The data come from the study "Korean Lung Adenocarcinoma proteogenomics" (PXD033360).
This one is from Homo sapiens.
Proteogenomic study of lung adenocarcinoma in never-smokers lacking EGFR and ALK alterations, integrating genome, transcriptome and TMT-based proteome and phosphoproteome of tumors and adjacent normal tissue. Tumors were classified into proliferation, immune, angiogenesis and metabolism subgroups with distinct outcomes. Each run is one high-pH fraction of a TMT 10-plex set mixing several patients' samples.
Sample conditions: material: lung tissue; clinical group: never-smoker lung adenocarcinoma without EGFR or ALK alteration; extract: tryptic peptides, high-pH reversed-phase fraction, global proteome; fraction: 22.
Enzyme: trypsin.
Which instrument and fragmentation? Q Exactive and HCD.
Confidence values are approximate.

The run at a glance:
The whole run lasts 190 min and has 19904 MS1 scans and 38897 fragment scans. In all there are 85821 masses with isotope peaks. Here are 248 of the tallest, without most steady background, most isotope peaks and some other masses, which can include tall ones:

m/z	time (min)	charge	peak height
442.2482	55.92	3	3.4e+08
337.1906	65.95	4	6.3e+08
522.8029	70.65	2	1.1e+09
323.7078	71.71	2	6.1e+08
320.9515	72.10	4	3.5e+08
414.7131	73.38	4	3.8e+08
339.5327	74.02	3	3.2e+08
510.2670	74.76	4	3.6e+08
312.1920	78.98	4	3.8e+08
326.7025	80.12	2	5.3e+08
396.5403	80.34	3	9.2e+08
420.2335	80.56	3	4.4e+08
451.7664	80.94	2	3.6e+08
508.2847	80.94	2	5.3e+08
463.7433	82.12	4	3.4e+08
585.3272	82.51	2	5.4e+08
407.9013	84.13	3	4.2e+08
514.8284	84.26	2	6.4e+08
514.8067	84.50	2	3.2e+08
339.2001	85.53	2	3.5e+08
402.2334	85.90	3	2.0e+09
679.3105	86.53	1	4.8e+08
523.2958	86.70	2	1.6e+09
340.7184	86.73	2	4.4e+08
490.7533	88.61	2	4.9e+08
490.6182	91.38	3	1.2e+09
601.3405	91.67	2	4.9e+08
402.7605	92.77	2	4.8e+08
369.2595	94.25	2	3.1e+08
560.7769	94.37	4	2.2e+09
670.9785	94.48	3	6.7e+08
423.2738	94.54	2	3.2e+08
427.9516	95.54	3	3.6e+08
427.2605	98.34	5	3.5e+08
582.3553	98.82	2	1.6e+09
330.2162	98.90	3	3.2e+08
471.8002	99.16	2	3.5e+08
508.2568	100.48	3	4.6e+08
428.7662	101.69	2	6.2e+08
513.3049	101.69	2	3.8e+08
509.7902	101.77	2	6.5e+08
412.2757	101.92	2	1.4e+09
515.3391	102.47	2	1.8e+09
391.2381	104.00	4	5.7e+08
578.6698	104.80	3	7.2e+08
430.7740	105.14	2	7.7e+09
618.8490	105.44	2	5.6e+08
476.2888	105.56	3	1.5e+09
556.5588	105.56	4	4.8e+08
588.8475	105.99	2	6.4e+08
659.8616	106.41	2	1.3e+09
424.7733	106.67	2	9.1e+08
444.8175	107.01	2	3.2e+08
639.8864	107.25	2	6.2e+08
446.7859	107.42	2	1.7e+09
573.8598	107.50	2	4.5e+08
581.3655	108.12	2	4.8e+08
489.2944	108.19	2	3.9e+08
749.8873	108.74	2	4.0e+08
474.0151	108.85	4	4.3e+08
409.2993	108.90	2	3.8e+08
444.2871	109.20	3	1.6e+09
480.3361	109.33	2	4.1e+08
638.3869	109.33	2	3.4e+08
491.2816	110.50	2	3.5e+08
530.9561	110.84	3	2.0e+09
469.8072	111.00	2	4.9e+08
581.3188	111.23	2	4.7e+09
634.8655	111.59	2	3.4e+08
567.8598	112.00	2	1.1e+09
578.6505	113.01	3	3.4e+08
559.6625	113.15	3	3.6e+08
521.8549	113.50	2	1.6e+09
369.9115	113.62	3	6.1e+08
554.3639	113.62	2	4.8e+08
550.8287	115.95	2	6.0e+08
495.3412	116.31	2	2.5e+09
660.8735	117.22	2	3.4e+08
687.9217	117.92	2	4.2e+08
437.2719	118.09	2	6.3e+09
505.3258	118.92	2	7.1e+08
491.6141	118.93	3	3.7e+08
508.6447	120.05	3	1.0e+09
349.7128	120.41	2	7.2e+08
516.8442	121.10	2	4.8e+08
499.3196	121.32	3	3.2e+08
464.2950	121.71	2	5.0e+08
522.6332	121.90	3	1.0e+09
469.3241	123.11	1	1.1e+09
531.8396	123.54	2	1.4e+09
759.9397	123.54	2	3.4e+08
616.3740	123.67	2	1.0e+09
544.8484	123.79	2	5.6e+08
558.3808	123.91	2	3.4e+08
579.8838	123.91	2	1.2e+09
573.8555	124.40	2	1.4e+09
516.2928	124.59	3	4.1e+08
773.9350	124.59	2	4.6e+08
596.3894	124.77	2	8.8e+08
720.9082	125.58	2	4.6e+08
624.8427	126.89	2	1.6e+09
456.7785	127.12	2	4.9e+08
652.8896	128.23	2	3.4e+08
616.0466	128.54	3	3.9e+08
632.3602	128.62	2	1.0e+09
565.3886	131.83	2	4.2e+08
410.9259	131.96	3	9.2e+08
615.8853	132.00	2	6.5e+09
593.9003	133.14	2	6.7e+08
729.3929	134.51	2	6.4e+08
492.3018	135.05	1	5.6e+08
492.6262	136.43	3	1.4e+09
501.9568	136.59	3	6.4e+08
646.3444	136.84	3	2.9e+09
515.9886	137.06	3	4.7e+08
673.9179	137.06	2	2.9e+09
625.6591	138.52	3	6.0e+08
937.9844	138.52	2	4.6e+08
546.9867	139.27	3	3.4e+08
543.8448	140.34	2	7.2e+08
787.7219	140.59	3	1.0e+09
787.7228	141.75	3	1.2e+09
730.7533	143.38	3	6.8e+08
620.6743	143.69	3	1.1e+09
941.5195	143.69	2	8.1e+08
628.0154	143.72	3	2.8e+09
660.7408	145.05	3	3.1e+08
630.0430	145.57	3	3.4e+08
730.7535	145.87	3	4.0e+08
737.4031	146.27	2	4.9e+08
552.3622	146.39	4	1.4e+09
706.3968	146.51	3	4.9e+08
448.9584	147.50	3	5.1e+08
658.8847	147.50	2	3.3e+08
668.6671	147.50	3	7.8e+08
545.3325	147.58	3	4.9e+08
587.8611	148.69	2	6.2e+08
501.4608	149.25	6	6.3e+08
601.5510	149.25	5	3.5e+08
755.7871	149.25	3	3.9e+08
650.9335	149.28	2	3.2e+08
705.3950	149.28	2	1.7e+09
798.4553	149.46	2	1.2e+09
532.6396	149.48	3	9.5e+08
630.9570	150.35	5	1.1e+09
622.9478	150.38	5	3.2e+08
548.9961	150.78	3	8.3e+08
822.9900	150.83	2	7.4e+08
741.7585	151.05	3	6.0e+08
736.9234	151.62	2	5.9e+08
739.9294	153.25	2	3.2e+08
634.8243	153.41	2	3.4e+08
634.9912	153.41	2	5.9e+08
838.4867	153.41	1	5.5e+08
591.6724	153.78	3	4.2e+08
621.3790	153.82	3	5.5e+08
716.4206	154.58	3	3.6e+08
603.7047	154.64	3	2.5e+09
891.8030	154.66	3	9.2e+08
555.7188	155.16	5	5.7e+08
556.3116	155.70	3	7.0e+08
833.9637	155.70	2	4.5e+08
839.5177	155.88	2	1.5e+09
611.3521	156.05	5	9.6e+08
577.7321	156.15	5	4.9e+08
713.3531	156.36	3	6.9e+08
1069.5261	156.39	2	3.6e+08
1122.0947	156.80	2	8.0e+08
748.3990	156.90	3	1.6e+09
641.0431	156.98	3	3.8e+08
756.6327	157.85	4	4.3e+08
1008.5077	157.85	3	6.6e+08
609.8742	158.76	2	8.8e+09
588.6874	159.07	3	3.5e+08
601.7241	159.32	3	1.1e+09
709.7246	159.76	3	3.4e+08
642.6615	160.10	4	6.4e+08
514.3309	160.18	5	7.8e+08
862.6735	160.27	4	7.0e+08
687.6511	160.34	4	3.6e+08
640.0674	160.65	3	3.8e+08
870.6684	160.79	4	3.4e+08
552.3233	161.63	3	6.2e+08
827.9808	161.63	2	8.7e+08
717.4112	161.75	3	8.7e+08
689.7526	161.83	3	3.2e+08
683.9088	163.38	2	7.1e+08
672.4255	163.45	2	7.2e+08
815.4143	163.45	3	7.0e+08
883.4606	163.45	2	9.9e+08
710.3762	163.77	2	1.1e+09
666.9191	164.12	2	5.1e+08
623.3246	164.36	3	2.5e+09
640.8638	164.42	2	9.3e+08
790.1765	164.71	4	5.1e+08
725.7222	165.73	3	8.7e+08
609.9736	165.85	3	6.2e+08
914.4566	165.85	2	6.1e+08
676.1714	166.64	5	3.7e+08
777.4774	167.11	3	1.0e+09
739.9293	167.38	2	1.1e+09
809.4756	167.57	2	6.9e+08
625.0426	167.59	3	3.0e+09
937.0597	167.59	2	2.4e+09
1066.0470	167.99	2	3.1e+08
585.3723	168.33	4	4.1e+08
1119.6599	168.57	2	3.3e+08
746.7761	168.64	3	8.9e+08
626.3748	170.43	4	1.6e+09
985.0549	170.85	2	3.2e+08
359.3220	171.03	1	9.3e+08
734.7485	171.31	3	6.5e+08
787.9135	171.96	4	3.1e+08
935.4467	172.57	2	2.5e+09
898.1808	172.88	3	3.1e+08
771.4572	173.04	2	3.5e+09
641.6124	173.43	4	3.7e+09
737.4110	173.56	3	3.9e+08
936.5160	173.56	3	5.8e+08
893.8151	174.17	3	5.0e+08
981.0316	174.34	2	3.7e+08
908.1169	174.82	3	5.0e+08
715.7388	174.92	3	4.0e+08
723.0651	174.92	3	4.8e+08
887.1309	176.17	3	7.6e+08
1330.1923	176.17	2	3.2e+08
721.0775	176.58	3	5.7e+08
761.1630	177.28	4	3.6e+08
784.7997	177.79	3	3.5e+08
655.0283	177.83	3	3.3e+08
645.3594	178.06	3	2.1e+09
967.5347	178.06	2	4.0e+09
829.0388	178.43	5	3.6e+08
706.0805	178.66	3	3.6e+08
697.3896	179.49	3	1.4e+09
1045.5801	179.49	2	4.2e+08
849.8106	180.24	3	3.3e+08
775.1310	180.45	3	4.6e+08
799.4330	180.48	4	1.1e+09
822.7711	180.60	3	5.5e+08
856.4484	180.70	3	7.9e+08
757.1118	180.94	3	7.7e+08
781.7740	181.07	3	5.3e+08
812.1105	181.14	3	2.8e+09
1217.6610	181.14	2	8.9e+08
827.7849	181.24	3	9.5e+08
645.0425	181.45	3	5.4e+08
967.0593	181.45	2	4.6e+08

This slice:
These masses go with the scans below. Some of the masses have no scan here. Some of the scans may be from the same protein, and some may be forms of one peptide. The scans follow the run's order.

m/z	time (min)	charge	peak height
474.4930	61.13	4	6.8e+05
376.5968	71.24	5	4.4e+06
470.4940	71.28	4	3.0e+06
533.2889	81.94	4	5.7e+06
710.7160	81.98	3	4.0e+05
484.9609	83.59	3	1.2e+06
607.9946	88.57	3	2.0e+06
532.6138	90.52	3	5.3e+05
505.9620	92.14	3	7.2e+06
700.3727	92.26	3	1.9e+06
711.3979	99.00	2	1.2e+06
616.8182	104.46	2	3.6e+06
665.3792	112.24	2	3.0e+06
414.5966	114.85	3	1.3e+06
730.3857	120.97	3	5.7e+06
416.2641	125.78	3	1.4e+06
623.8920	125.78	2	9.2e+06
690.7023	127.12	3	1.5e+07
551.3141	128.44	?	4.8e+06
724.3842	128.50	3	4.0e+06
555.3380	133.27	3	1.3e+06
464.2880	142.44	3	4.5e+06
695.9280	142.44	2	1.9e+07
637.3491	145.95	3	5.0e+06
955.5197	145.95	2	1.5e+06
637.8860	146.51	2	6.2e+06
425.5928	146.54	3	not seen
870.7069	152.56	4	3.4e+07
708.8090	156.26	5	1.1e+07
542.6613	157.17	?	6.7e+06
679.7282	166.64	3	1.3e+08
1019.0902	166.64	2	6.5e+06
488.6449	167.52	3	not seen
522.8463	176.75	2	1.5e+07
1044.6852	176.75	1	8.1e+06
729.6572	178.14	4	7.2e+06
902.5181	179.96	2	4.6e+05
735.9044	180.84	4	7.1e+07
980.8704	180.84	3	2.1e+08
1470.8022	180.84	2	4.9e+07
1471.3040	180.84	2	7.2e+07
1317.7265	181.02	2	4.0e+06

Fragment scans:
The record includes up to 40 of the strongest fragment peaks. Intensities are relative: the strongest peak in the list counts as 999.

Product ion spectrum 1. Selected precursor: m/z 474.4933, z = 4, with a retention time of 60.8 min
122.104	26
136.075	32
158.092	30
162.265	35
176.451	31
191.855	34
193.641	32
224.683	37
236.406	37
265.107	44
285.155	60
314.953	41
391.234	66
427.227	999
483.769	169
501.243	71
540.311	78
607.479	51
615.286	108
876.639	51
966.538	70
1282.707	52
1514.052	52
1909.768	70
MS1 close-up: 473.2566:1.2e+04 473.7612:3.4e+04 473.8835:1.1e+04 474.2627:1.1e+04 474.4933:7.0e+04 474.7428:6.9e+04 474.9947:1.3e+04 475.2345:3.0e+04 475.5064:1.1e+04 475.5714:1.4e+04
Call: [+229.1629]-RTHNDIIHNENM[+15.9949]R
Match confidence: 90%
Protein: Ezrin (EZR, P15311)
Peak assignments:
158.092	y1-17
193.641	b1^2+
285.155	b5^3+
427.227	b5^2+
483.769	b6^2+
501.243	y4-64
540.311	b7^2+
615.286	y5-64
966.538	b6

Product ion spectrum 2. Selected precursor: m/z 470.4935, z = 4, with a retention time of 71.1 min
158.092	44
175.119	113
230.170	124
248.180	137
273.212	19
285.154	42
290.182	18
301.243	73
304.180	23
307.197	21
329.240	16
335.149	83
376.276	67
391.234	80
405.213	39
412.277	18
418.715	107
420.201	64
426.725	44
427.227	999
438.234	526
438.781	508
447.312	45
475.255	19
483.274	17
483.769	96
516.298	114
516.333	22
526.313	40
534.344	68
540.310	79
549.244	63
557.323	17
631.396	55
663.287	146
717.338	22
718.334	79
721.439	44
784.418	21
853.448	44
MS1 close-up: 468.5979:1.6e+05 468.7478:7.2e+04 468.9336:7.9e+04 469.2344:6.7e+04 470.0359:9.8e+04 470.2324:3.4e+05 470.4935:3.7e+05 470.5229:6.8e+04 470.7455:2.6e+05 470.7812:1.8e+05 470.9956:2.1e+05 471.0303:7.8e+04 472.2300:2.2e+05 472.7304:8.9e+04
Against scan 1, the neutral mass is about 16.00 Da lighter. The peaks in common include scan 1's b5^2+, b5^3+, b6^2+ and b7^2+.
Call: [+229.1629]-RTHNDIIHNENMR
Match confidence: 99%
Protein: Ezrin (EZR, P15311)
Peak assignments:
158.092	y1-17
175.119	y1
230.170	tag ion
285.154	b5^3+
304.180	b3-17^2+
418.715	b5-17^2+
420.201	y3
427.227	b5^2+
475.255	b6-17^2+
483.769	b6^2+
540.310	b7^2+
549.244	y4
663.287	y5
853.448	b5

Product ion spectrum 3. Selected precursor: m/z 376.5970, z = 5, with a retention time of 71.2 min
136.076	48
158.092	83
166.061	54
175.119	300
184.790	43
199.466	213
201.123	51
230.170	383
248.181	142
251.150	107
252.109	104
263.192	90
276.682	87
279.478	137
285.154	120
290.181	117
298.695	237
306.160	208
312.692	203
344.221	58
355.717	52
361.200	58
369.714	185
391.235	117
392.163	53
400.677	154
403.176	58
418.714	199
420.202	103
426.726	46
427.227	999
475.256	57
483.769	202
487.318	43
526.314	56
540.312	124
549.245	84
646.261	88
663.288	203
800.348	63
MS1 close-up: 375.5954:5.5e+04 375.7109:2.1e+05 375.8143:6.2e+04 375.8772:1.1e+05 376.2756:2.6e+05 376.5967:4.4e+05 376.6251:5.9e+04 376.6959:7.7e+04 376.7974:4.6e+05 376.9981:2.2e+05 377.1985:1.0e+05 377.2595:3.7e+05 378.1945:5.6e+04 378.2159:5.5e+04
Same neutral mass as scan 2, at another charge and at about the same time. The peaks in common include that scan's b5^2+, b5^3+, b6^2+, b7^2+, y1, y3, y4 and y5.
Call: [+229.1629]-RTHNDIIHNENMR
Match confidence: 99%
Protein: Ezrin (EZR, P15311)
Peak assignments:
158.092	y1-17
175.119	y1
230.170	tag ion
251.150	int(IH)
252.109	int(HN)
285.154	b5^3+
306.160	y2
312.692	b3^2+
361.200	b4-17^2+
369.714	b4^2+
392.163	y6-17^2+
400.677	y6^2+
403.176	y3-17
418.714	b5-17^2+
420.202	y3
427.227	b5^2+
475.256	b6-17^2+
483.769	b6^2+
487.318	b2
540.312	b7^2+
549.245	y4
646.261	y5-17
663.288	y5
800.348	y6

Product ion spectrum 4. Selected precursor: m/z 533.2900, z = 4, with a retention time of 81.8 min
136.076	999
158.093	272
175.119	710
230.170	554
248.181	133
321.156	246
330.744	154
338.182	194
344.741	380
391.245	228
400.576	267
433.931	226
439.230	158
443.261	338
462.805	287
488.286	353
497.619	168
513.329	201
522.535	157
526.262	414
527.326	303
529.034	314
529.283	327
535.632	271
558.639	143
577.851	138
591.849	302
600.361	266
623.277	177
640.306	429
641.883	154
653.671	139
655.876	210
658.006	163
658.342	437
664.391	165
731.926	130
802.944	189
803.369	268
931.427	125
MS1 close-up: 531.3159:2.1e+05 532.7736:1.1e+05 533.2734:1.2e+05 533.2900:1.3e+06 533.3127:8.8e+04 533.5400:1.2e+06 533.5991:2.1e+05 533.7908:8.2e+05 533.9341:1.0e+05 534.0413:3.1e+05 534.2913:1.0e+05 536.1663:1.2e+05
Call: [+229.1629]-TK[+229.1629]PREEQYNSTYR
Match confidence: 99%
Protein: Immunoglobulin gamma-1 heavy chain (P0DOX5) (or a close relative)
Peak assignments:
136.076	imm(Y)
158.093	y1-17
175.119	y1
230.170	tag ion
321.156	y2-17
338.182	y2
344.741	b2^2+
400.576	b6^3+
439.230	y3
443.261	b7^3+
462.805	b4-17^2+
497.619	b8^3+
526.262	y4
527.326	b5-17^2+
529.034	parent-17^4+
529.283	parent-17^4+ iso1
535.632	b9^3+
591.849	b6-17^2+
600.361	b6^2+
623.277	y5-17
640.306	y5
655.876	b7-17^2+
664.391	b7^2+
802.944	b9^2+
803.369	y6
931.427	y7

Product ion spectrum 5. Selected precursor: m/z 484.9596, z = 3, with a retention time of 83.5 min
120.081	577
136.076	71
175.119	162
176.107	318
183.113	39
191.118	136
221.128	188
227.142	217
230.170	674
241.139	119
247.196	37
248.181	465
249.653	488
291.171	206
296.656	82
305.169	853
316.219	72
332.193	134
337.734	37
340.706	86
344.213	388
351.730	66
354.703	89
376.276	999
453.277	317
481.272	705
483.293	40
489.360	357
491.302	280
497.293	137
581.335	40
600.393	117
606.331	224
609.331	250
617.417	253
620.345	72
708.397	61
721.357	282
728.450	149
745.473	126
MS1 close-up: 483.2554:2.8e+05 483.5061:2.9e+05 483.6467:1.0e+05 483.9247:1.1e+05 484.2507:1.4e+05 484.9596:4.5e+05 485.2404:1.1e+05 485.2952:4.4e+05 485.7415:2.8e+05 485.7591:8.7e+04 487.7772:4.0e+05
Call: [+229.1629]-NHQVQQLK[+229.1629]
Match confidence: 99%
Protein: Pericentrin (PCNT, O95613)
Peak assignments:
230.170	tag ion
241.139	b2^2+
296.656	b3-17^2+
305.169	b3^2+
316.219	a1
344.213	b1
354.703	b4^2+
376.276	y1
453.277	a2
481.272	b2
489.360	y2
581.335	a3
600.393	y3-17
609.331	b3
617.417	y3
708.397	b4
728.450	y4-17
745.473	y4

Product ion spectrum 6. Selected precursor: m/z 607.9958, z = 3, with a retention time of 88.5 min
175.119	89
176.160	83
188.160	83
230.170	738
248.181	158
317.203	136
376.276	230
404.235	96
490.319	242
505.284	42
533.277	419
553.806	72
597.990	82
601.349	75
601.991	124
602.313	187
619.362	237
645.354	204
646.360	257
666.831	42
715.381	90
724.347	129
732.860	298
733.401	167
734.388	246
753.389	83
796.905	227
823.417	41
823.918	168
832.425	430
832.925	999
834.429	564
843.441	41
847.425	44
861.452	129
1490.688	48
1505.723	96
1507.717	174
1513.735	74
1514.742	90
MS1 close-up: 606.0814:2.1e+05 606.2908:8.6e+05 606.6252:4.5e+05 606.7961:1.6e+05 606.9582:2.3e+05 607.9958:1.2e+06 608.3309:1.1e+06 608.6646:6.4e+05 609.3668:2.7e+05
Call: [+229.1629]-SSELSQARDENK[+229.1629]
Match confidence: 99%
Protein: Ezrin (EZR, P15311)
Peak assignments:
230.170	tag ion
317.203	b1
376.276	y1
404.235	b2
490.319	y2
505.284	a3
533.277	b3
601.349	y3-18
601.991	parent-18^3+
602.313	b9^2+
619.362	y3
645.354	y9^2+
646.360	b4
666.831	b10^2+
715.381	b5-18
734.388	y4
753.389	y11^2+
843.441	b6-18
861.452	b6

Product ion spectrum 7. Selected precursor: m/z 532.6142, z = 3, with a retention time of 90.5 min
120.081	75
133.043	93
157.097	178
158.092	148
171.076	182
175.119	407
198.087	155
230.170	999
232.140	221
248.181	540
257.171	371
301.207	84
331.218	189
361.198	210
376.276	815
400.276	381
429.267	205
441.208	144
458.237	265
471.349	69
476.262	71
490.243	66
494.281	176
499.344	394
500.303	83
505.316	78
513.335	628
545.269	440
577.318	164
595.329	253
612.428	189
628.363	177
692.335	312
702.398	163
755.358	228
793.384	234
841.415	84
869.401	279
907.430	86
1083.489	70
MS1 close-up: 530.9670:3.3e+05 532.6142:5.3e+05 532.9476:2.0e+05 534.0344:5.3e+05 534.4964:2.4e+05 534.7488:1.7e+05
Call: [+229.1629]-TYTC[+57.0215]NVDHK[+229.1629]
Match confidence: 99%
Protein: Immunoglobulin heavy constant gamma 2 (IGHG2, P01859) (or a close relative)
Peak assignments:
133.043	imm(C(cam))
230.170	tag ion
257.171	y2^2+
331.218	b1
376.276	y1
494.281	b2
513.335	y2
577.318	b3-18
595.329	b3
628.363	y3
755.358	b4
869.401	b5
1083.489	b7

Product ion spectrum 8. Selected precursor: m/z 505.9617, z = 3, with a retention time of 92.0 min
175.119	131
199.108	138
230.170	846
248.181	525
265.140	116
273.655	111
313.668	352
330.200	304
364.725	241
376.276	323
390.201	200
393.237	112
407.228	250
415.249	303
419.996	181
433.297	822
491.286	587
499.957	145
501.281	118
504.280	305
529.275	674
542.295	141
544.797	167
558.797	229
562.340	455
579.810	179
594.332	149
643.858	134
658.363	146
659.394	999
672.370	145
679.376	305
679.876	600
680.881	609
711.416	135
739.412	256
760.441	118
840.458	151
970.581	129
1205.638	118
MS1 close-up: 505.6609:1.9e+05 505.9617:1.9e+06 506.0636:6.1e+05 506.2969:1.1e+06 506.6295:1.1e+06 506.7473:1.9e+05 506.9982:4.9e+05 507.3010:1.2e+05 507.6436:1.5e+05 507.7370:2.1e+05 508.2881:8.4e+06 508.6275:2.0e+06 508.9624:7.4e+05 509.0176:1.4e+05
Call: [+229.1629]-C[+57.0215]RPLTPEGK[+229.1629]
Match confidence: 99%
Protein: NPC intracellular cholesterol transporter 1 (NPC1, O15118)
Peak assignments:
199.108	int(TP)
230.170	tag ion
265.140	b2-17^2+
273.655	b2^2+
313.668	b3-17^2+
330.200	y4^2+
376.276	y1
390.201	b1
433.297	y2
499.957	parent-18^3+
529.275	b2-17
542.295	b7^2+
562.340	y3
659.394	y4
739.412	b4-17
760.441	y5
840.458	b5-17
970.581	y7

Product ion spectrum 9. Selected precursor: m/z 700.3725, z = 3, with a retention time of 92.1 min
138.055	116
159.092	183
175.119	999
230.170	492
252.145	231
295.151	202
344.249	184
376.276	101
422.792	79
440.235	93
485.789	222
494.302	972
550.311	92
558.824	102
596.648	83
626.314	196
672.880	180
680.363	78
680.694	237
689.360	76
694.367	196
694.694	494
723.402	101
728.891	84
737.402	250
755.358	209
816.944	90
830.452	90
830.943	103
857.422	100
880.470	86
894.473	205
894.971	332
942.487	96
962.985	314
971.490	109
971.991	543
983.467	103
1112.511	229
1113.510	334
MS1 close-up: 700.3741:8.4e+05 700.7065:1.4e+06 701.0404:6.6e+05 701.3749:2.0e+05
Call: [+229.1629]-RK[+229.1629]EDEVEEWQHR
Match confidence: 99%
Protein: Ezrin (EZR, P15311)
Peak assignments:
159.092	imm(W)
175.119	y1
230.170	tag ion
295.151	y2-17
440.235	y3
485.789	b4-17^2+
494.302	b4^2+
550.311	b5-17^2+
558.824	b5^2+
626.314	y4
672.880	b7^2+
694.367	parent-18^3+
694.694	parent-17^3+
728.891	b8-17^2+
737.402	b8^2+
755.358	y5
857.422	y11^2+
894.473	b10^2+
894.971	b10^2+ iso1
983.467	y7
1112.511	y8

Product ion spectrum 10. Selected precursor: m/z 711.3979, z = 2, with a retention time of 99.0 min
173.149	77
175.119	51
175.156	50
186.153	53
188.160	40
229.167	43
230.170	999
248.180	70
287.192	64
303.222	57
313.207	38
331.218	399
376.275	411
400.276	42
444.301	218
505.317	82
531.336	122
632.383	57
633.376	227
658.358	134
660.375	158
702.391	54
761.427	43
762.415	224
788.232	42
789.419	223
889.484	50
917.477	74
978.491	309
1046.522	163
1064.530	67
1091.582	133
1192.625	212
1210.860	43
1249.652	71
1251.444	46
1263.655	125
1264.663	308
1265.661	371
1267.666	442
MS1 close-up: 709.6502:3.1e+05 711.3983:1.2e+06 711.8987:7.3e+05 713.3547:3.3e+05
Call: [+229.1629]-TLSEEQEK[+229.1629]
Match confidence: 99%
Protein: Pericentrin (PCNT, O95613)
Peak assignments:
230.170	tag ion
303.222	a1
331.218	b1
376.275	y1
444.301	b2
505.317	y2
531.336	b3
632.383	a4
633.376	y3
660.375	b4
702.391	parent-18^2+
761.427	a5
762.415	y4
789.419	b5
889.484	a6
917.477	b6
978.491	y6
1046.522	b7
1091.582	y7

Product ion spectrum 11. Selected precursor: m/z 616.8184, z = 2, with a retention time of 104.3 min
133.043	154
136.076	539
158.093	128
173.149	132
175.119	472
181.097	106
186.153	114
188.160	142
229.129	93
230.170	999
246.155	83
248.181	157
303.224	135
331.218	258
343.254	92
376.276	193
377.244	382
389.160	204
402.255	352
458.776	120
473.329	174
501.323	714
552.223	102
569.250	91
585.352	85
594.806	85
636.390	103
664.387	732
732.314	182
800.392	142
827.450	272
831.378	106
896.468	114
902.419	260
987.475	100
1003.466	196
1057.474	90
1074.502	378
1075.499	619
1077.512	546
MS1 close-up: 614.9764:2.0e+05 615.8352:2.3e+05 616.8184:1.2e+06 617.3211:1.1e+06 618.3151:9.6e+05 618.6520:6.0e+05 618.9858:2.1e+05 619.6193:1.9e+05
Call: [+229.1629]-TAVYYC[+57.0215]AR
Match confidence: 99%
Protein: Immunoglobulin gamma-1 heavy chain (P0DOX5) (or a close relative)
Peak assignments:
133.043	imm(C(cam))
136.076	imm(Y)
158.093	y1-17
175.119	y1
229.129	y2-17
230.170	tag ion
246.155	y2
303.224	a1
331.218	b1
389.160	y3-17
402.255	b2
473.329	a3
501.323	b3
552.223	y4-17
569.250	y4
636.390	a4
664.387	b4
732.314	y5
827.450	b5
831.378	y6
902.419	y7
987.475	b6

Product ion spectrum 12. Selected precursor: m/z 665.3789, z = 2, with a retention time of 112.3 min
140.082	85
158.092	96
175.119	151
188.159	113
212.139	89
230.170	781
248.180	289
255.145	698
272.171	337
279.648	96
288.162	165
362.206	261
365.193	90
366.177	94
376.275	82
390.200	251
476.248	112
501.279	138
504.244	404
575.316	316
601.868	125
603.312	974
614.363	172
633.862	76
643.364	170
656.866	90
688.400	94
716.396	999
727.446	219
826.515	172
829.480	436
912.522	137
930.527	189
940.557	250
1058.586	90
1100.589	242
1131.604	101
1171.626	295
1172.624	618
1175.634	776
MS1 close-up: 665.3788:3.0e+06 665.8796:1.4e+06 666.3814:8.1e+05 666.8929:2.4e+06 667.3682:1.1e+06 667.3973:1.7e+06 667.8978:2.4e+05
Call: [+229.1629]-C[+57.0215]NVIITQPR
Match confidence: 99%
Protein: ATP-dependent RNA helicase DHX30 (DHX30, Q7L2E3)
Peak assignments:
158.092	y1-17
175.119	y1
230.170	tag ion
255.145	y2-17
272.171	y2
362.206	a1
390.200	b1
476.248	a2
501.279	y4
504.244	b2
575.316	a3
603.312	b3
614.363	y5
656.866	parent-17^2+
688.400	a4
716.396	b4
727.446	y6
826.515	y7
829.480	b5
912.522	b6-18
930.527	b6
940.557	y8
1058.586	b7

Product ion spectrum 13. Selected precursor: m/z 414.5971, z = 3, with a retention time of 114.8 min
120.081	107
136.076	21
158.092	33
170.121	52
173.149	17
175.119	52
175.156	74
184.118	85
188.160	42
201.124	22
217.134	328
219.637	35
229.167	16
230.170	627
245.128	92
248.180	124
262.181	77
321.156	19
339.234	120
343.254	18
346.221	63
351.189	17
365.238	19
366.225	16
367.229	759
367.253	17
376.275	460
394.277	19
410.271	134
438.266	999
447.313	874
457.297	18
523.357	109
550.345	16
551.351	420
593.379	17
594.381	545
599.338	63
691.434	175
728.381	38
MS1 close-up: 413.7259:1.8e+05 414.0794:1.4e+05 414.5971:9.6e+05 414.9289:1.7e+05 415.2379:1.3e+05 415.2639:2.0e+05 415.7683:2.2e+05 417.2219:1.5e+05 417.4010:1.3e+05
Call: [+229.1629]-HALPFAK[+229.1629]
Match confidence: 99%
Protein: Carbohydrate sulfotransferase 6 (CHST6, Q9GZX3)
Peak assignments:
120.081	imm(F)
184.118	b1^2+
217.134	int(PF-28)
219.637	b2^2+
230.170	tag ion
245.128	int(PF)
339.234	a1
346.221	y4^2+
367.229	b1
376.275	y1
410.271	a2
438.266	b2
447.313	y2
523.357	a3
551.351	b3
594.381	y3
691.434	y4

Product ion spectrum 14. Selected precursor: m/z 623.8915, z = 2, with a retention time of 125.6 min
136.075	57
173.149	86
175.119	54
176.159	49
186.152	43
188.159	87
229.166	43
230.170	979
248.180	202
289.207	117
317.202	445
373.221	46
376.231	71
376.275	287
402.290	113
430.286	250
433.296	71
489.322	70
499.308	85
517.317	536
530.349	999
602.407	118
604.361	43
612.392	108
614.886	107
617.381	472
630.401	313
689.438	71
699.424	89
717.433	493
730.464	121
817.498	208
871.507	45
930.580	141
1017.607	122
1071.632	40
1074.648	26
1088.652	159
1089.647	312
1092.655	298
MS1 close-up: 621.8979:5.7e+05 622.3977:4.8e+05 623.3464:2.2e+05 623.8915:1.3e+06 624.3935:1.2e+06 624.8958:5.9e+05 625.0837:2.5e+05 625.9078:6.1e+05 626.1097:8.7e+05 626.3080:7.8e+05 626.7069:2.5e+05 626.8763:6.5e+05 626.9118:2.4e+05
Call: [+229.1629]-SLSLSPGK[+229.1629]
Match confidence: 99%
Protein: Immunoglobulin gamma-1 heavy chain (P0DOX5)
Peak assignments:
230.170	tag ion
289.207	a1
317.202	b1
376.275	y1
402.290	a2
430.286	b2
433.296	y2
489.322	a3
499.308	b3-18
517.317	b3
530.349	y3
602.407	a4
612.392	b4-18
614.886	parent-18^2+
617.381	y4
630.401	b4
689.438	a5
699.424	b5-18
717.433	b5
730.464	y5
817.498	y6
871.507	b7
930.580	y7

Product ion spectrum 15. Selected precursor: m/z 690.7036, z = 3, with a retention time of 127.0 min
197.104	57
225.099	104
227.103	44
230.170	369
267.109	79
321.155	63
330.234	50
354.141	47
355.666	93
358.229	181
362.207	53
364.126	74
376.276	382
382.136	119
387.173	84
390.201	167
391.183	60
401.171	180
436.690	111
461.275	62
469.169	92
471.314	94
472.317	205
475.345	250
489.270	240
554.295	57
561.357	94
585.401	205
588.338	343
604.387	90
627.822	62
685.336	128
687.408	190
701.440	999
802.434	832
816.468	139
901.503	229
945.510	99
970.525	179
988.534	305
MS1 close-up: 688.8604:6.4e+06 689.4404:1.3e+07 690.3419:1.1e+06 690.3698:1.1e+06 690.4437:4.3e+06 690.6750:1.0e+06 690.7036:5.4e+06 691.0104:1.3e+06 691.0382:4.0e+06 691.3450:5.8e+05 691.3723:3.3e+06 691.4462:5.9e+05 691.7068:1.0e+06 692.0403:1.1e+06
Call: [+229.1629]-C[+57.0215]VVVDVSHEDPEVK[+229.1629]
Match confidence: 99%
Protein: Immunoglobulin gamma-1 heavy chain (P0DOX5) (or a close relative)
Peak assignments:
197.104	int(SH-28)
225.099	int(SH)
227.103	int(PE)
230.170	tag ion
267.109	int(HE)
354.141	int(SHE)
362.207	a1
364.126	int(HED-18)
376.276	y1
382.136	int(HED)
390.201	b1
461.275	a2
469.169	int(SHED)
475.345	y2
489.270	b2
554.295	b8-18^2+
588.338	b3
604.387	y3
627.822	b9^2+
685.336	b10^2+
687.408	b4
701.440	y4
802.434	b5
816.468	y5
901.503	b6
945.510	y6
970.525	b7-18
988.534	b7

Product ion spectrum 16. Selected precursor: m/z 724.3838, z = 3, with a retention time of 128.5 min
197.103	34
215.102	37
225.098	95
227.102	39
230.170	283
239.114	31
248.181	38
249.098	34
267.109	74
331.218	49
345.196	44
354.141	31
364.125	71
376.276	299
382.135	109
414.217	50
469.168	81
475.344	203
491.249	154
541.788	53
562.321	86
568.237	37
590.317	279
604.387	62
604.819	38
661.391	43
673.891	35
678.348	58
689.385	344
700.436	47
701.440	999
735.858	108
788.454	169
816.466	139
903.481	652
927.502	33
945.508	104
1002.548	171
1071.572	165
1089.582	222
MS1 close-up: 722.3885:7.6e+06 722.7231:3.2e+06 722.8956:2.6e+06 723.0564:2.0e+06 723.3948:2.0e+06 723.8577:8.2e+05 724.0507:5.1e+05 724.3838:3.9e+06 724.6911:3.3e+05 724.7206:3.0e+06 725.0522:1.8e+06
Compared with scan 15, this peptide measures about 101.04 Da heavier. The peaks in common include that scan's y1, y2, y3, y4, y5 and y6. Shifted by that mass: that scan's b1 to 491.249 (b2 here), b2 to 590.317 (b3 here), b3 to 689.385 (b4 here), b4 to 788.454 (b5 here), b5 to 903.481 (b6 here).
Call: [+229.1629]-TC[+57.0215]VVVDVSHEDPEVK[+229.1629]
Match confidence: 99%
Protein: Immunoglobulin gamma-1 heavy chain (P0DOX5) (or a close relative)
Peak assignments:
197.103	int(SH-28)
215.102	int(VD)
225.098	int(SH)
227.102	int(PE)
230.170	tag ion
239.114	int(HE-28)
249.098	int(HE-18)
267.109	int(HE)
331.218	b1
354.141	int(SHE)
364.125	int(HED-18)
376.276	y1
382.135	int(HED)
469.168	int(SHED)
475.344	y2
491.249	b2
541.788	y7^2+
562.321	a3
590.317	b3
604.387	y3
604.819	b9-18^2+
661.391	a4
678.348	b10^2+
689.385	b4
701.440	y4
735.858	b11^2+
788.454	b5
816.466	y5
903.481	b6
927.502	y6-18
945.508	y6
1002.548	b7
1071.572	b8-18
1089.582	b8

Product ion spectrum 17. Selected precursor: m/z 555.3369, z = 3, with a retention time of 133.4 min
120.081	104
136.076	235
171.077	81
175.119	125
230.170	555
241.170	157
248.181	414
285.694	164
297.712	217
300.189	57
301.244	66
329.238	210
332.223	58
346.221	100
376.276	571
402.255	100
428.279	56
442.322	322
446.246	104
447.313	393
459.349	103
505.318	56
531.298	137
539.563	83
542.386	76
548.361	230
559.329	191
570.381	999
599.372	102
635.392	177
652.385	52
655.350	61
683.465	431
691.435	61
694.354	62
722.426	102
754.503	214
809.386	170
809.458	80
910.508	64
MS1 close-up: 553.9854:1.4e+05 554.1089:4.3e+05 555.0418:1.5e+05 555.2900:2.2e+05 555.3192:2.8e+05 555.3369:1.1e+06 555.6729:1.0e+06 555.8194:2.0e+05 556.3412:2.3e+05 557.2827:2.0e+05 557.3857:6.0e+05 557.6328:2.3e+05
Call: [+229.1629]-VIQIATSSSTAK[+229.1629]
Match confidence: 99%
Protein: ATP-dependent RNA helicase DHX30 (DHX30, Q7L2E3)
Peak assignments:
230.170	tag ion
301.244	a1
329.238	b1
376.276	y1
442.322	b2
447.313	y2
542.386	a3
548.361	y3
570.381	b3
635.392	y4
683.465	b4
722.426	y5
754.503	b5
809.458	y6
910.508	y7

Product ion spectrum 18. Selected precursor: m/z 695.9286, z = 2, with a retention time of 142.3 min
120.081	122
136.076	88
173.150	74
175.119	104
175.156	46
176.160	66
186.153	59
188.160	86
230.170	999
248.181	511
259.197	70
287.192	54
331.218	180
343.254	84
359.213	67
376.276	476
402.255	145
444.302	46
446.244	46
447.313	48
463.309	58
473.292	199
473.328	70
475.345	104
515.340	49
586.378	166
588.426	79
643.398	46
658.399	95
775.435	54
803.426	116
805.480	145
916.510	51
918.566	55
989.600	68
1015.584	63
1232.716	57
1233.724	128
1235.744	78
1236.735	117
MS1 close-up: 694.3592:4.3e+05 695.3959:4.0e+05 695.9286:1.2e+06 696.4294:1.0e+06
Call: [+229.1629]-TAALGC[+57.0215]LVK[+229.1629]
Match confidence: 99%
Protein: Immunoglobulin gamma-1 heavy chain (P0DOX5) (or a close relative)
Peak assignments:
230.170	tag ion
331.218	b1
376.276	y1
402.255	b2
473.292	b3
475.345	y2
586.378	b4
588.426	y3
643.398	b5
775.435	a6
803.426	b6
805.480	y5
916.510	b7
918.566	y6
989.600	y7
1015.584	b8

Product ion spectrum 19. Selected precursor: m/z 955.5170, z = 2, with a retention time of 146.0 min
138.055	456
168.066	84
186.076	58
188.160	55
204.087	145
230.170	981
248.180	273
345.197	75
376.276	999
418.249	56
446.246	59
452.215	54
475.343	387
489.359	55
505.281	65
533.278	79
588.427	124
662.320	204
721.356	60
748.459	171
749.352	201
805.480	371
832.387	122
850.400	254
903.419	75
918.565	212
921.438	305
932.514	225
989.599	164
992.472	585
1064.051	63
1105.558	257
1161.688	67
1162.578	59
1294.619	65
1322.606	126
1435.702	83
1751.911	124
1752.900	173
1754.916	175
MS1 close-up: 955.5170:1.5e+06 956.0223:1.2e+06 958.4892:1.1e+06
Relative to scan 18, this peptide measures about 519.18 Da heavier. Shared peaks include that scan's y1, y2, y3, y5, y6 and y7. Moved by the same mass: that scan's b1 to 850.400 (b6 here), b2 to 921.438 (b7 here), b3 to 992.472 (b8 here), b4 to 1105.558 (b9 here), b5 to 1162.578 (b10 here).
Call: [+229.1629]-S[+27.9949]TSESTAALGC[+57.0215]LVK[+229.1629]
Match confidence: 85%
Protein: Immunoglobulin heavy constant gamma 2 (IGHG2, P01859) (or a close relative)
Peak assignments:
230.170	tag ion
345.197	b1
376.276	y1
418.249	a2
446.246	b2
475.343	y2
505.281	a3
533.278	b3
588.427	y3
662.320	b4
721.356	a5
748.459	y4
749.352	b5
805.480	y5
832.387	b6-18
850.400	b6
903.419	b7-18
918.565	y6
921.438	b7
989.599	y7
992.472	b8
1105.558	b9
1161.688	y9
1162.578	b10
1294.619	a11
1322.606	b11
1435.702	b12

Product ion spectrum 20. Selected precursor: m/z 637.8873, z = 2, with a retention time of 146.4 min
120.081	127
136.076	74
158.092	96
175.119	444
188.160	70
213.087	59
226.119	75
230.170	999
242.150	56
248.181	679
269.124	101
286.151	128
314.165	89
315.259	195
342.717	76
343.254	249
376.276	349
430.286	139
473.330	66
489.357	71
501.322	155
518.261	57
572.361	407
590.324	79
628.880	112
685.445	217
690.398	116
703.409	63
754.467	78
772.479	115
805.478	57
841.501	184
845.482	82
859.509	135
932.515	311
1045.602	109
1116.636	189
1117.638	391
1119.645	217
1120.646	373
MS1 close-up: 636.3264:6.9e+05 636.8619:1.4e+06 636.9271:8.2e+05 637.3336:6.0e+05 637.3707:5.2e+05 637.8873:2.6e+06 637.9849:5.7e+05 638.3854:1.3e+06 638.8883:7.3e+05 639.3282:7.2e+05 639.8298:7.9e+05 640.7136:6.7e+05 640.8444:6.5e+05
Call: [+229.1629]-LSAALSSLQR
Match confidence: 99%
Protein: Calmodulin-regulated spectrin-associated protein 3 (CAMSAP3, Q9P1Y5)
Peak assignments:
158.092	y1-17
175.119	y1
230.170	tag ion
242.150	int(LQ)
286.151	y2-17
315.259	a1
343.254	b1
430.286	b2
473.330	a3
501.322	b3
572.361	b4
590.324	y5
628.880	parent-18^2+
685.445	b5
703.409	y6
754.467	b6-18
772.479	b6
841.501	b7-18
845.482	y8
859.509	b7
932.515	y9

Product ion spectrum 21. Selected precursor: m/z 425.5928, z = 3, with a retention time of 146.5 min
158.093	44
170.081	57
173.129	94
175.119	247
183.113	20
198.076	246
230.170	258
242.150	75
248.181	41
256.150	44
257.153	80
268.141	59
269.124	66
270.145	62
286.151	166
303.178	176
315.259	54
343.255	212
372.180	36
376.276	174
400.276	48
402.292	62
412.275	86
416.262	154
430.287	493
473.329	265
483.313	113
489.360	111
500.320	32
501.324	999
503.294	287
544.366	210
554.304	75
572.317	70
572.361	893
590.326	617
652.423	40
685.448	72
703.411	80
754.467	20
The same neutral mass as scan 20, in a different charge state and at about the same time. Shared peaks include that scan's b1, b2, b3, b4, b5, y1, y5 and y6.
Call: [+229.1629]-LSAALSSLQR
Match confidence: 99%
Protein: Calmodulin-regulated spectrin-associated protein 3 (CAMSAP3, Q9P1Y5)
Peak assignments:
158.093	y1-17
175.119	y1
230.170	tag ion
242.150	int(LQ)
286.151	y2-17
303.178	y2
315.259	a1
343.255	b1
402.292	a2
412.275	b2-18
416.262	y3
430.287	b2
473.329	a3
483.313	b3-18
501.324	b3
503.294	y4
544.366	a4
572.317	y5-18
572.361	b4
590.326	y5
685.448	b5
703.411	y6
754.467	b6-18

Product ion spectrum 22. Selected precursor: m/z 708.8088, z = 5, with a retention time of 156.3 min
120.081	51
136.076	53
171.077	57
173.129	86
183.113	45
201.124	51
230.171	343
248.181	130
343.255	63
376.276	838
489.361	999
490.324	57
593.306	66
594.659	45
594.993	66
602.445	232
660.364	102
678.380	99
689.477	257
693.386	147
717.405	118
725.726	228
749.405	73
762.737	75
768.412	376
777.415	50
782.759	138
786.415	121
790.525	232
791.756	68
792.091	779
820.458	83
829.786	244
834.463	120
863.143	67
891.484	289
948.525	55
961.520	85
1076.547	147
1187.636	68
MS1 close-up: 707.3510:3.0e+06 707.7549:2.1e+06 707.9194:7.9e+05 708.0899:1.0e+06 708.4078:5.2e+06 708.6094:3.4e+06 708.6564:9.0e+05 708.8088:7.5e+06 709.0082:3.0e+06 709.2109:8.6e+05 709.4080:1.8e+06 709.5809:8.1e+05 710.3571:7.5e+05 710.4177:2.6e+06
Call: [+229.1629]-LFLNEDDK[+229.1629]PHNPM[+15.9949]VNAGAIVVTSLIK[+229.1629] isolated at M+1
Match confidence: 70%
Other candidates: [+229.1629]-LFLNEDDK[+229.1629]PHNP[+15.9949]MVNAGAIVVTSLIK[+229.1629] isolated at M+1 (15%)
Protein: Glutaminase kidney isoform, mitochondrial (GLS, O94925)
Peak assignments for the first candidate:
120.081	imm(F)
173.129	int(VT-28)
183.113	int(VT-18)
201.124	int(VT)
230.171	tag ion
343.255	b1
376.276	y1
489.361	y2
490.324	b2
594.659	b11^3+
594.993	b11^3+ iso1
602.445	y3
689.477	y4
717.405	b8^2+
790.525	y5
834.463	b10^2+
891.484	b11^2+
961.520	b6
1076.547	b7

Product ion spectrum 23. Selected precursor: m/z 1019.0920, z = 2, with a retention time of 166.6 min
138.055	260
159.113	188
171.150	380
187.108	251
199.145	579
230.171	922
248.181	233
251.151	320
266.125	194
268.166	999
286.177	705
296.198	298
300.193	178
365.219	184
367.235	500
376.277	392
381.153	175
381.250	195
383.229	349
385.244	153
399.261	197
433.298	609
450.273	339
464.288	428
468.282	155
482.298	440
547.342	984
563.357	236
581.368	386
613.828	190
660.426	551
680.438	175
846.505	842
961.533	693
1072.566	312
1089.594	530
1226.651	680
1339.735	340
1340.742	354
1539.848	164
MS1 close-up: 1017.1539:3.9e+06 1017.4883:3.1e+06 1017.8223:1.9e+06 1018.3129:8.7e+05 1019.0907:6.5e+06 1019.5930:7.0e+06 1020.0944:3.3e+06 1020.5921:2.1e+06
Call: VVSVLTVLHQDWLNGK[+229.1629]
Match confidence: 99%
Protein: Immunoglobulin gamma-1 heavy chain (P0DOX5) (or a close relative)
Peak assignments:
159.113	int(VS-28)
171.150	a2
187.108	int(VS)
199.145	b2
230.171	tag ion
251.151	int(LH)
266.125	int(HQ)
268.166	b3-18
286.177	b3
300.193	int(SVL)
367.235	b4-18
376.277	y1
381.153	int(HQD)
385.244	b4
399.261	int(VSVL)
433.298	y2
547.342	y3
581.368	b6-18
613.828	y8^2+
660.426	y4
680.438	b7-18
846.505	y5
961.533	y6
1072.566	y7-17
1089.594	y7
1226.651	y8
1339.735	y9
1340.742	y9 iso1
1539.848	y11

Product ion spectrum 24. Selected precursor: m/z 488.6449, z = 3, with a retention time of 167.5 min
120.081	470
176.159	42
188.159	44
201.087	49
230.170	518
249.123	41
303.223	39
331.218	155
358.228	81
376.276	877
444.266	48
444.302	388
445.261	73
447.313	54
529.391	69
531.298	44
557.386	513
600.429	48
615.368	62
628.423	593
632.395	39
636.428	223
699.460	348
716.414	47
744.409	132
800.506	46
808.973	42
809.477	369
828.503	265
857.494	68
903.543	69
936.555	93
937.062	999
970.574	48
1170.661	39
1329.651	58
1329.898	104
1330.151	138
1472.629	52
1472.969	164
Call: [+229.1629]-TLLAAEFLK[+229.1629]
Match confidence: 99%
Protein: T-complex protein 1 subunit eta (CCT7, Q99832)
Peak assignments:
120.081	imm(F)
201.087	int(AE)
230.170	tag ion
303.223	a1
331.218	b1
376.276	y1
444.302	b2
529.391	a3
557.386	b3
600.429	a4
628.423	b4
636.428	y3
699.460	b5
800.506	a6
828.503	b6

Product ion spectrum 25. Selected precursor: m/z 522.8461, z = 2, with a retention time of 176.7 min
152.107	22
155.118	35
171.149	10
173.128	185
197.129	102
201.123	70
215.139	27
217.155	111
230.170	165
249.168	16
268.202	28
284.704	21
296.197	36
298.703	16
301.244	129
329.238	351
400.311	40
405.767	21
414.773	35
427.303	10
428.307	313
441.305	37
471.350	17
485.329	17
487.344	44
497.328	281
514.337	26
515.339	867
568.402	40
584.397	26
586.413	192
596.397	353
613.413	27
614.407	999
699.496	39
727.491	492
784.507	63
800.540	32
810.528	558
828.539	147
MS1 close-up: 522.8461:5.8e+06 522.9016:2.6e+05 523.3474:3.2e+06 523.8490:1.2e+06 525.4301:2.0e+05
Call: [+229.1629]-VVSVLTVV
Match confidence: 99%
Protein: Immunoglobulin heavy constant gamma 2 (IGHG2, P01859)
Peak assignments:
173.128	int(TV-28)
197.129	int(LT-18)
201.123	int(TV)
215.139	int(LT)
217.155	y2
230.170	tag ion
301.244	a1
329.238	b1
400.311	a2
428.307	b2
487.344	a3
497.328	b3-18
514.337	parent-17^2+
515.339	b3
586.413	a4
596.397	b4-18
614.407	b4
699.496	a5
727.491	b5
800.540	a6
810.528	b6-18
828.539	b6

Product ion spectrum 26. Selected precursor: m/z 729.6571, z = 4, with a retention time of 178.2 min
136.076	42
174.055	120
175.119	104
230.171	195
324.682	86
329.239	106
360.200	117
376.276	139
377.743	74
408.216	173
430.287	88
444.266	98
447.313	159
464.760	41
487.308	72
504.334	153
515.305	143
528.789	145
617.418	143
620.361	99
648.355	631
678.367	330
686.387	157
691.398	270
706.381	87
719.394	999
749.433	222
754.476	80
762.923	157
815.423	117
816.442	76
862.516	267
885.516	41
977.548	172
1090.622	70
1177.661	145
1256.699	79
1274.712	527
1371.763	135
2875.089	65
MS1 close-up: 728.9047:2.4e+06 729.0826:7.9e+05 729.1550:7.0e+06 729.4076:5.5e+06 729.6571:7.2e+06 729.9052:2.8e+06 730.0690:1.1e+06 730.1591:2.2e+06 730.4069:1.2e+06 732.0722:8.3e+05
Call: [+229.1629]-VDAYHLQLQNLLYEVMHLQK[+229.1629] isolated at M+2
Match confidence: 99%
Protein: THO complex subunit 5 (THOC5, Q13769)
Peak assignments:
136.076	imm(Y)
230.171	tag ion
329.239	b1
376.276	y1
377.743	y4^2+
408.216	b5^2+
444.266	b2
464.760	b6^2+
487.308	a3
504.334	y2
515.305	b3
528.789	b7^2+
617.418	y3
678.367	b4
686.387	y9-18^2+
706.381	b10^2+
754.476	y4
762.923	b11^2+
815.423	b5
885.516	y5
1371.763	y9-18

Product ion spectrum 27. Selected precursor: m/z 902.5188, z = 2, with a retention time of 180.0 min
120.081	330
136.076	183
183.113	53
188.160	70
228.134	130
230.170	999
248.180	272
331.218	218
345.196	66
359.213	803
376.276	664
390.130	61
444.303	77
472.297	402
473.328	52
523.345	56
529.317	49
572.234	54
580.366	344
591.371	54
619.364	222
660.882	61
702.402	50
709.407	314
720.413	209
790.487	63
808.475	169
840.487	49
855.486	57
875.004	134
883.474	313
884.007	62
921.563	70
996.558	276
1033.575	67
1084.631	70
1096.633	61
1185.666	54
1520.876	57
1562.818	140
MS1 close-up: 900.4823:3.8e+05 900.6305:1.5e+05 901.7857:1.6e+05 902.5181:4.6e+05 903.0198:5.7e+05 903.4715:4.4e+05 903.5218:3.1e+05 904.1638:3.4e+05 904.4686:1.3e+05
Call: [+229.1629]-EIFTYLVEGFK[+229.1629]
Match confidence: 99%
Protein: Lysosomal-trafficking regulator (LYST, Q99698)
Peak assignments:
120.081	imm(F)
136.076	imm(Y)
230.170	tag ion
331.218	a1
359.213	b1
376.276	y1
444.303	a2
472.297	b2
523.345	y2
580.366	y3
591.371	a3
619.364	b3
702.402	b4-18
709.407	y4
720.413	b4
808.475	y5
855.486	a5
883.474	b5
921.563	y6
996.558	b6
1084.631	y7
1185.666	y8

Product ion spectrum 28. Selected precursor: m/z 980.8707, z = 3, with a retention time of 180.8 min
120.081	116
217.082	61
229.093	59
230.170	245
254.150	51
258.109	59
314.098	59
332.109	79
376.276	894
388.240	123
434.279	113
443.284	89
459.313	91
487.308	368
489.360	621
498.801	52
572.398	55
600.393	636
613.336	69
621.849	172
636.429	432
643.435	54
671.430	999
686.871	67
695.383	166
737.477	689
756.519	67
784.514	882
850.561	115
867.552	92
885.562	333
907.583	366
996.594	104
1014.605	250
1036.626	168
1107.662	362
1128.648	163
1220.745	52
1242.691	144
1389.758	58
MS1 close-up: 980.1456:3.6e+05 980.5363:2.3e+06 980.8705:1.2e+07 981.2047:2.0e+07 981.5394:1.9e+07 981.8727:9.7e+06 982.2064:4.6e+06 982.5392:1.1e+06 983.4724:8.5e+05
Call: [+229.1629]-GTVLALTENNFDDTIAEGITFIK[+229.1629]
Match confidence: 99%
Protein: Thioredoxin domain-containing protein 5 (TXNDC5, Q8NBS9)
Peak assignments:
120.081	imm(F)
217.082	int(DT)
229.093	int(NN)
230.170	tag ion
258.109	int(AEG)
314.098	int(DDT-18)
332.109	int(DDT)
376.276	y1
388.240	b2
459.313	a3
487.308	b3
489.360	y2
572.398	a4
600.393	b4
636.429	y3
643.435	a5
671.430	b5
737.477	y4
756.519	a6
784.514	b6
850.561	y5
867.552	b7-18
885.562	b7
907.583	y6
996.594	b8-18
1014.605	b8
1036.626	y7
1107.662	y8
1128.648	b9
1220.745	y9
1242.691	b10
1389.758	b11

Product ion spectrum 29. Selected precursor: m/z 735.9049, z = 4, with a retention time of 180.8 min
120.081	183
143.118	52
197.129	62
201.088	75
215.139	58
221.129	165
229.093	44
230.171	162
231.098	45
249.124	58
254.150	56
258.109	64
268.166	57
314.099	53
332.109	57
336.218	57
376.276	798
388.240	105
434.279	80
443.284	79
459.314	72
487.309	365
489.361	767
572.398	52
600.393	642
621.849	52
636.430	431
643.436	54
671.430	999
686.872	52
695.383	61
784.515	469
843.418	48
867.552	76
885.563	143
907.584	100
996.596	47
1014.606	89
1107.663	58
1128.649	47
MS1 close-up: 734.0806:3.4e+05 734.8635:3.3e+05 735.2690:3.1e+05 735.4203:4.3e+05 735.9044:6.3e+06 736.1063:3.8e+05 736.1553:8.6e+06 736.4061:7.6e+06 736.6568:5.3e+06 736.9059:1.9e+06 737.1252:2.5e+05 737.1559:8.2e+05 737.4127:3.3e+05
The same neutral mass as scan 28, at another charge and at about the same time. Shared peaks include that scan's b7, b8, b9, y1, y2, y3, y6 and y8.
Call: [+229.1629]-GTVLALTENNFDDTIAEGITFIK[+229.1629]
Match confidence: 99%
Protein: Thioredoxin domain-containing protein 5 (TXNDC5, Q8NBS9)
Peak assignments:
120.081	imm(F)
197.129	int(LT-18)
201.088	int(AE)
215.139	int(LT)
221.129	int(TF-28)
229.093	int(NN)
230.171	tag ion
231.098	int(TE)
249.124	int(TF)
258.109	int(AEG)
314.099	int(DDT-18)
332.109	int(DDT)
376.276	y1
388.240	b2
459.314	a3
487.309	b3
489.361	y2
572.398	a4
600.393	b4
636.430	y3
643.436	a5
671.430	b5
784.515	b6
867.552	b7-18
885.563	b7
907.584	y6
996.596	b8-18
1014.606	b8
1107.663	y8
1128.649	b9

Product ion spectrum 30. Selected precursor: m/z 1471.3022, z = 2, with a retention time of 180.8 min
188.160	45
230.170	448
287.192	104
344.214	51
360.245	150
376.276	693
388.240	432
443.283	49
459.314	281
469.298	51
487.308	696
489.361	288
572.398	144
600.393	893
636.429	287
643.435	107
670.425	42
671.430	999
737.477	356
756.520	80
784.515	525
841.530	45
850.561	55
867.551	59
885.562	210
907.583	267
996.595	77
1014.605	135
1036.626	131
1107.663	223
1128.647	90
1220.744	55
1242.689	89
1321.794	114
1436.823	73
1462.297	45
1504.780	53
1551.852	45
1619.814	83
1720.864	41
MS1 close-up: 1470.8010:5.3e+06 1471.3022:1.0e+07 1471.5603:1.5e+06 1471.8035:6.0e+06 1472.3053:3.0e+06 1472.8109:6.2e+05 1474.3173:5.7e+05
Call: [+229.1629]-GTVLALTENNFDDTIAEGITFIK[+229.1629] isolated at M+1
Match confidence: 99%
Protein: Thioredoxin domain-containing protein 5 (TXNDC5, Q8NBS9)
Peak assignments:
230.170	tag ion
287.192	b1
360.245	a2
376.276	y1
388.240	b2
459.314	a3
469.298	b3-18
487.308	b3
489.361	y2
572.398	a4
600.393	b4
636.429	y3
643.435	a5
671.430	b5
737.477	y4
756.520	a6
784.515	b6
850.561	y5
867.551	b7-18
885.562	b7
907.583	y6
996.595	b8-18
1014.605	b8
1036.626	y7
1107.663	y8
1128.647	b9
1220.744	y9
1242.689	b10
1321.794	y10
1436.823	y11
1462.297	parent-17^2+
1504.780	b12
1551.852	y12
1619.814	b13
1720.864	b14

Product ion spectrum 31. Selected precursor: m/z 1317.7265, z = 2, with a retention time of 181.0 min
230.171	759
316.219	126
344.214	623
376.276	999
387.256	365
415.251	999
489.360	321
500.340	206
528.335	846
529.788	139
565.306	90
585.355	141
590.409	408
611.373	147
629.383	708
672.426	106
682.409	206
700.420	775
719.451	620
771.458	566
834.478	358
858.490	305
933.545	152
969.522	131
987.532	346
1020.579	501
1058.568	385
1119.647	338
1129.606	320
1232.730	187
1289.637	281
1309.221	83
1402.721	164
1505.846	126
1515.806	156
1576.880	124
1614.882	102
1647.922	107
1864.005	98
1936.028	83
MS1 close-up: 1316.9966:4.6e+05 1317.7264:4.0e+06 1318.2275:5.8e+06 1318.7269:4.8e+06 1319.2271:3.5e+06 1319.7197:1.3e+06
Call: [+229.1629]-NALTAASEAAC[+57.0215]LIVSVDETIK[+229.1629]
Match confidence: 99%
Protein: T-complex protein 1 subunit eta (CCT7, Q99832)
Peak assignments:
230.171	tag ion
316.219	a1
344.214	b1
376.276	y1
387.256	a2
415.251	b2
489.360	y2
500.340	a3
528.335	b3
590.409	y3
611.373	b4-18
629.383	b4
672.426	a5
682.409	b5-18
700.420	b5
719.451	y4
771.458	b6
834.478	y5
858.490	b7
933.545	y6
969.522	b8-18
987.532	b8
1020.579	y7
1058.568	b9
1119.647	y8
1129.606	b10
1232.730	y9
1289.637	b11
1309.221	parent-17^2+
1402.721	b12
1505.846	y11
1515.806	b13
1576.880	y12
1614.882	b14
1647.922	y13
1864.005	y15

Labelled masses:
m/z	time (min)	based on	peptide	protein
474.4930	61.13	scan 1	[+229.1629]-RTHNDIIHNENM[+15.9949]R	EZR
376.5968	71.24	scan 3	[+229.1629]-RTHNDIIHNENMR	EZR
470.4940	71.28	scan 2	[+229.1629]-RTHNDIIHNENMR	EZR
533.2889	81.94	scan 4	[+229.1629]-TK[+229.1629]PREEQYNSTYR	Immunoglobulin gamma-1 heavy chain (P0DOX5) (or a close relative)
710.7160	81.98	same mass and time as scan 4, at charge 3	[+229.1629]-TK[+229.1629]PREEQYNSTYR	Immunoglobulin gamma-1 heavy chain (P0DOX5) (or a close relative)
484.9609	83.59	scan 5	[+229.1629]-NHQVQQLK[+229.1629]	PCNT
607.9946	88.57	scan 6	[+229.1629]-SSELSQARDENK[+229.1629]	EZR
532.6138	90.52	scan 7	[+229.1629]-TYTC[+57.0215]NVDHK[+229.1629]	IGHG2 (or a close relative)
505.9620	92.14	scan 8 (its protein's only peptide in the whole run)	[+229.1629]-C[+57.0215]RPLTPEGK[+229.1629]	NPC1 (rests on one peptide)
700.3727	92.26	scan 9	[+229.1629]-RK[+229.1629]EDEVEEWQHR	EZR
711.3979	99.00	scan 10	[+229.1629]-TLSEEQEK[+229.1629]	PCNT
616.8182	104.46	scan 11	[+229.1629]-TAVYYC[+57.0215]AR	Immunoglobulin gamma-1 heavy chain (P0DOX5) (or a close relative)
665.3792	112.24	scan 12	[+229.1629]-C[+57.0215]NVIITQPR	DHX30
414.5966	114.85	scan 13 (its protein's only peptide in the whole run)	[+229.1629]-HALPFAK[+229.1629]	CHST6 (rests on one peptide)
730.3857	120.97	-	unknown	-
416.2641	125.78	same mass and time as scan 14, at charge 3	[+229.1629]-SLSLSPGK[+229.1629]	Immunoglobulin gamma-1 heavy chain (P0DOX5)
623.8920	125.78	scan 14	[+229.1629]-SLSLSPGK[+229.1629]	Immunoglobulin gamma-1 heavy chain (P0DOX5)
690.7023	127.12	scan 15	[+229.1629]-C[+57.0215]VVVDVSHEDPEVK[+229.1629]	Immunoglobulin gamma-1 heavy chain (P0DOX5) (or a close relative)
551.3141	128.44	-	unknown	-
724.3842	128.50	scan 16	[+229.1629]-TC[+57.0215]VVVDVSHEDPEVK[+229.1629]	Immunoglobulin gamma-1 heavy chain (P0DOX5) (or a close relative)
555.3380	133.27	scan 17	[+229.1629]-VIQIATSSSTAK[+229.1629]	DHX30
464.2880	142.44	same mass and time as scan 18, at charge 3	[+229.1629]-TAALGC[+57.0215]LVK[+229.1629]	Immunoglobulin gamma-1 heavy chain (P0DOX5) (or a close relative)
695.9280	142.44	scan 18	[+229.1629]-TAALGC[+57.0215]LVK[+229.1629]	Immunoglobulin gamma-1 heavy chain (P0DOX5) (or a close relative)
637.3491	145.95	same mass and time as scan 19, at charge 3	[+229.1629]-S[+27.9949]TSESTAALGC[+57.0215]LVK[+229.1629]	IGHG2 (or a close relative)
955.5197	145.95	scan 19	[+229.1629]-S[+27.9949]TSESTAALGC[+57.0215]LVK[+229.1629]	IGHG2 (or a close relative)
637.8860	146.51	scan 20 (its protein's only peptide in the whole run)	[+229.1629]-LSAALSSLQR	CAMSAP3 (rests on one peptide)
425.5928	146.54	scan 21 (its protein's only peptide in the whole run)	[+229.1629]-LSAALSSLQR	CAMSAP3 (rests on one peptide)
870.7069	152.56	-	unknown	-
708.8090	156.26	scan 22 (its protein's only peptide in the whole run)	[+229.1629]-LFLNEDDK[+229.1629]PHNPM[+15.9949]VNAGAIVVTSLIK[+229.1629] isolated at M+1 (site uncertain)	GLS (rests on one peptide)
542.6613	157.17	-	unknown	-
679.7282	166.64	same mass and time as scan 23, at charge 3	VVSVLTVLHQDWLNGK[+229.1629]	Immunoglobulin gamma-1 heavy chain (P0DOX5) (or a close relative)
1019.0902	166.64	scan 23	VVSVLTVLHQDWLNGK[+229.1629]	Immunoglobulin gamma-1 heavy chain (P0DOX5) (or a close relative)
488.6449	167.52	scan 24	[+229.1629]-TLLAAEFLK[+229.1629]	CCT7
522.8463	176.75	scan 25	[+229.1629]-VVSVLTVV	IGHG2
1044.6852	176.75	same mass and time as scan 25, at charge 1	[+229.1629]-VVSVLTVV	IGHG2
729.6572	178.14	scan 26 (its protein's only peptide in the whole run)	[+229.1629]-VDAYHLQLQNLLYEVMHLQK[+229.1629] isolated at M+2	THOC5 (rests on one peptide)
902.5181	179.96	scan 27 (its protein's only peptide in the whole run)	[+229.1629]-EIFTYLVEGFK[+229.1629]	LYST (rests on one peptide)
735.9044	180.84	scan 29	[+229.1629]-GTVLALTENNFDDTIAEGITFIK[+229.1629]	TXNDC5
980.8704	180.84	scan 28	[+229.1629]-GTVLALTENNFDDTIAEGITFIK[+229.1629]	TXNDC5
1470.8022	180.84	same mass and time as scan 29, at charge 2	[+229.1629]-GTVLALTENNFDDTIAEGITFIK[+229.1629]	TXNDC5
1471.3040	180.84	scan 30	[+229.1629]-GTVLALTENNFDDTIAEGITFIK[+229.1629] isolated at M+1	TXNDC5
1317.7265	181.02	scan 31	[+229.1629]-NALTAASEAAC[+57.0215]LIVSVDETIK[+229.1629]	CCT7

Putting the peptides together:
- Scans 1, 2, 3, 6 and 9: 3 peptides of Ezrin (EZR, P15311). These scans cover residues 437-448 and 535-559 of its 586 residues.
- Scans 4, 11, 14, 15, 16, 18 and 23: 7 peptides of Immunoglobulin gamma-1 heavy chain (P0DOX5). These scans cover residues 91-98, 141-149, 262-276, 291-319 and 442-449 of its 449 residues. 6 of the peptides could also come from a close relative.
- Scans 5 and 10: 2 peptides of Pericentrin (PCNT, O95613). These scans cover residues 1099-1106 and 2584-2591 of its 3336 residues.
- Scans 7, 19 and 25: 3 peptides of Immunoglobulin heavy constant gamma 2 (IGHG2, P01859). These scans cover residues 17-30, 80-88 and 181-188 of its 395 residues. 2 of the peptides could also come from a close relative.
- Scans 12 and 17: 2 peptides of ATP-dependent RNA helicase DHX30 (DHX30, Q7L2E3). These scans cover residues 252-263 and 484-492 of its 1194 residues.
- Scans 24 and 31: 2 peptides of T-complex protein 1 subunit eta (CCT7, Q99832). These scans cover residues 98-106 and 501-521 of its 543 residues.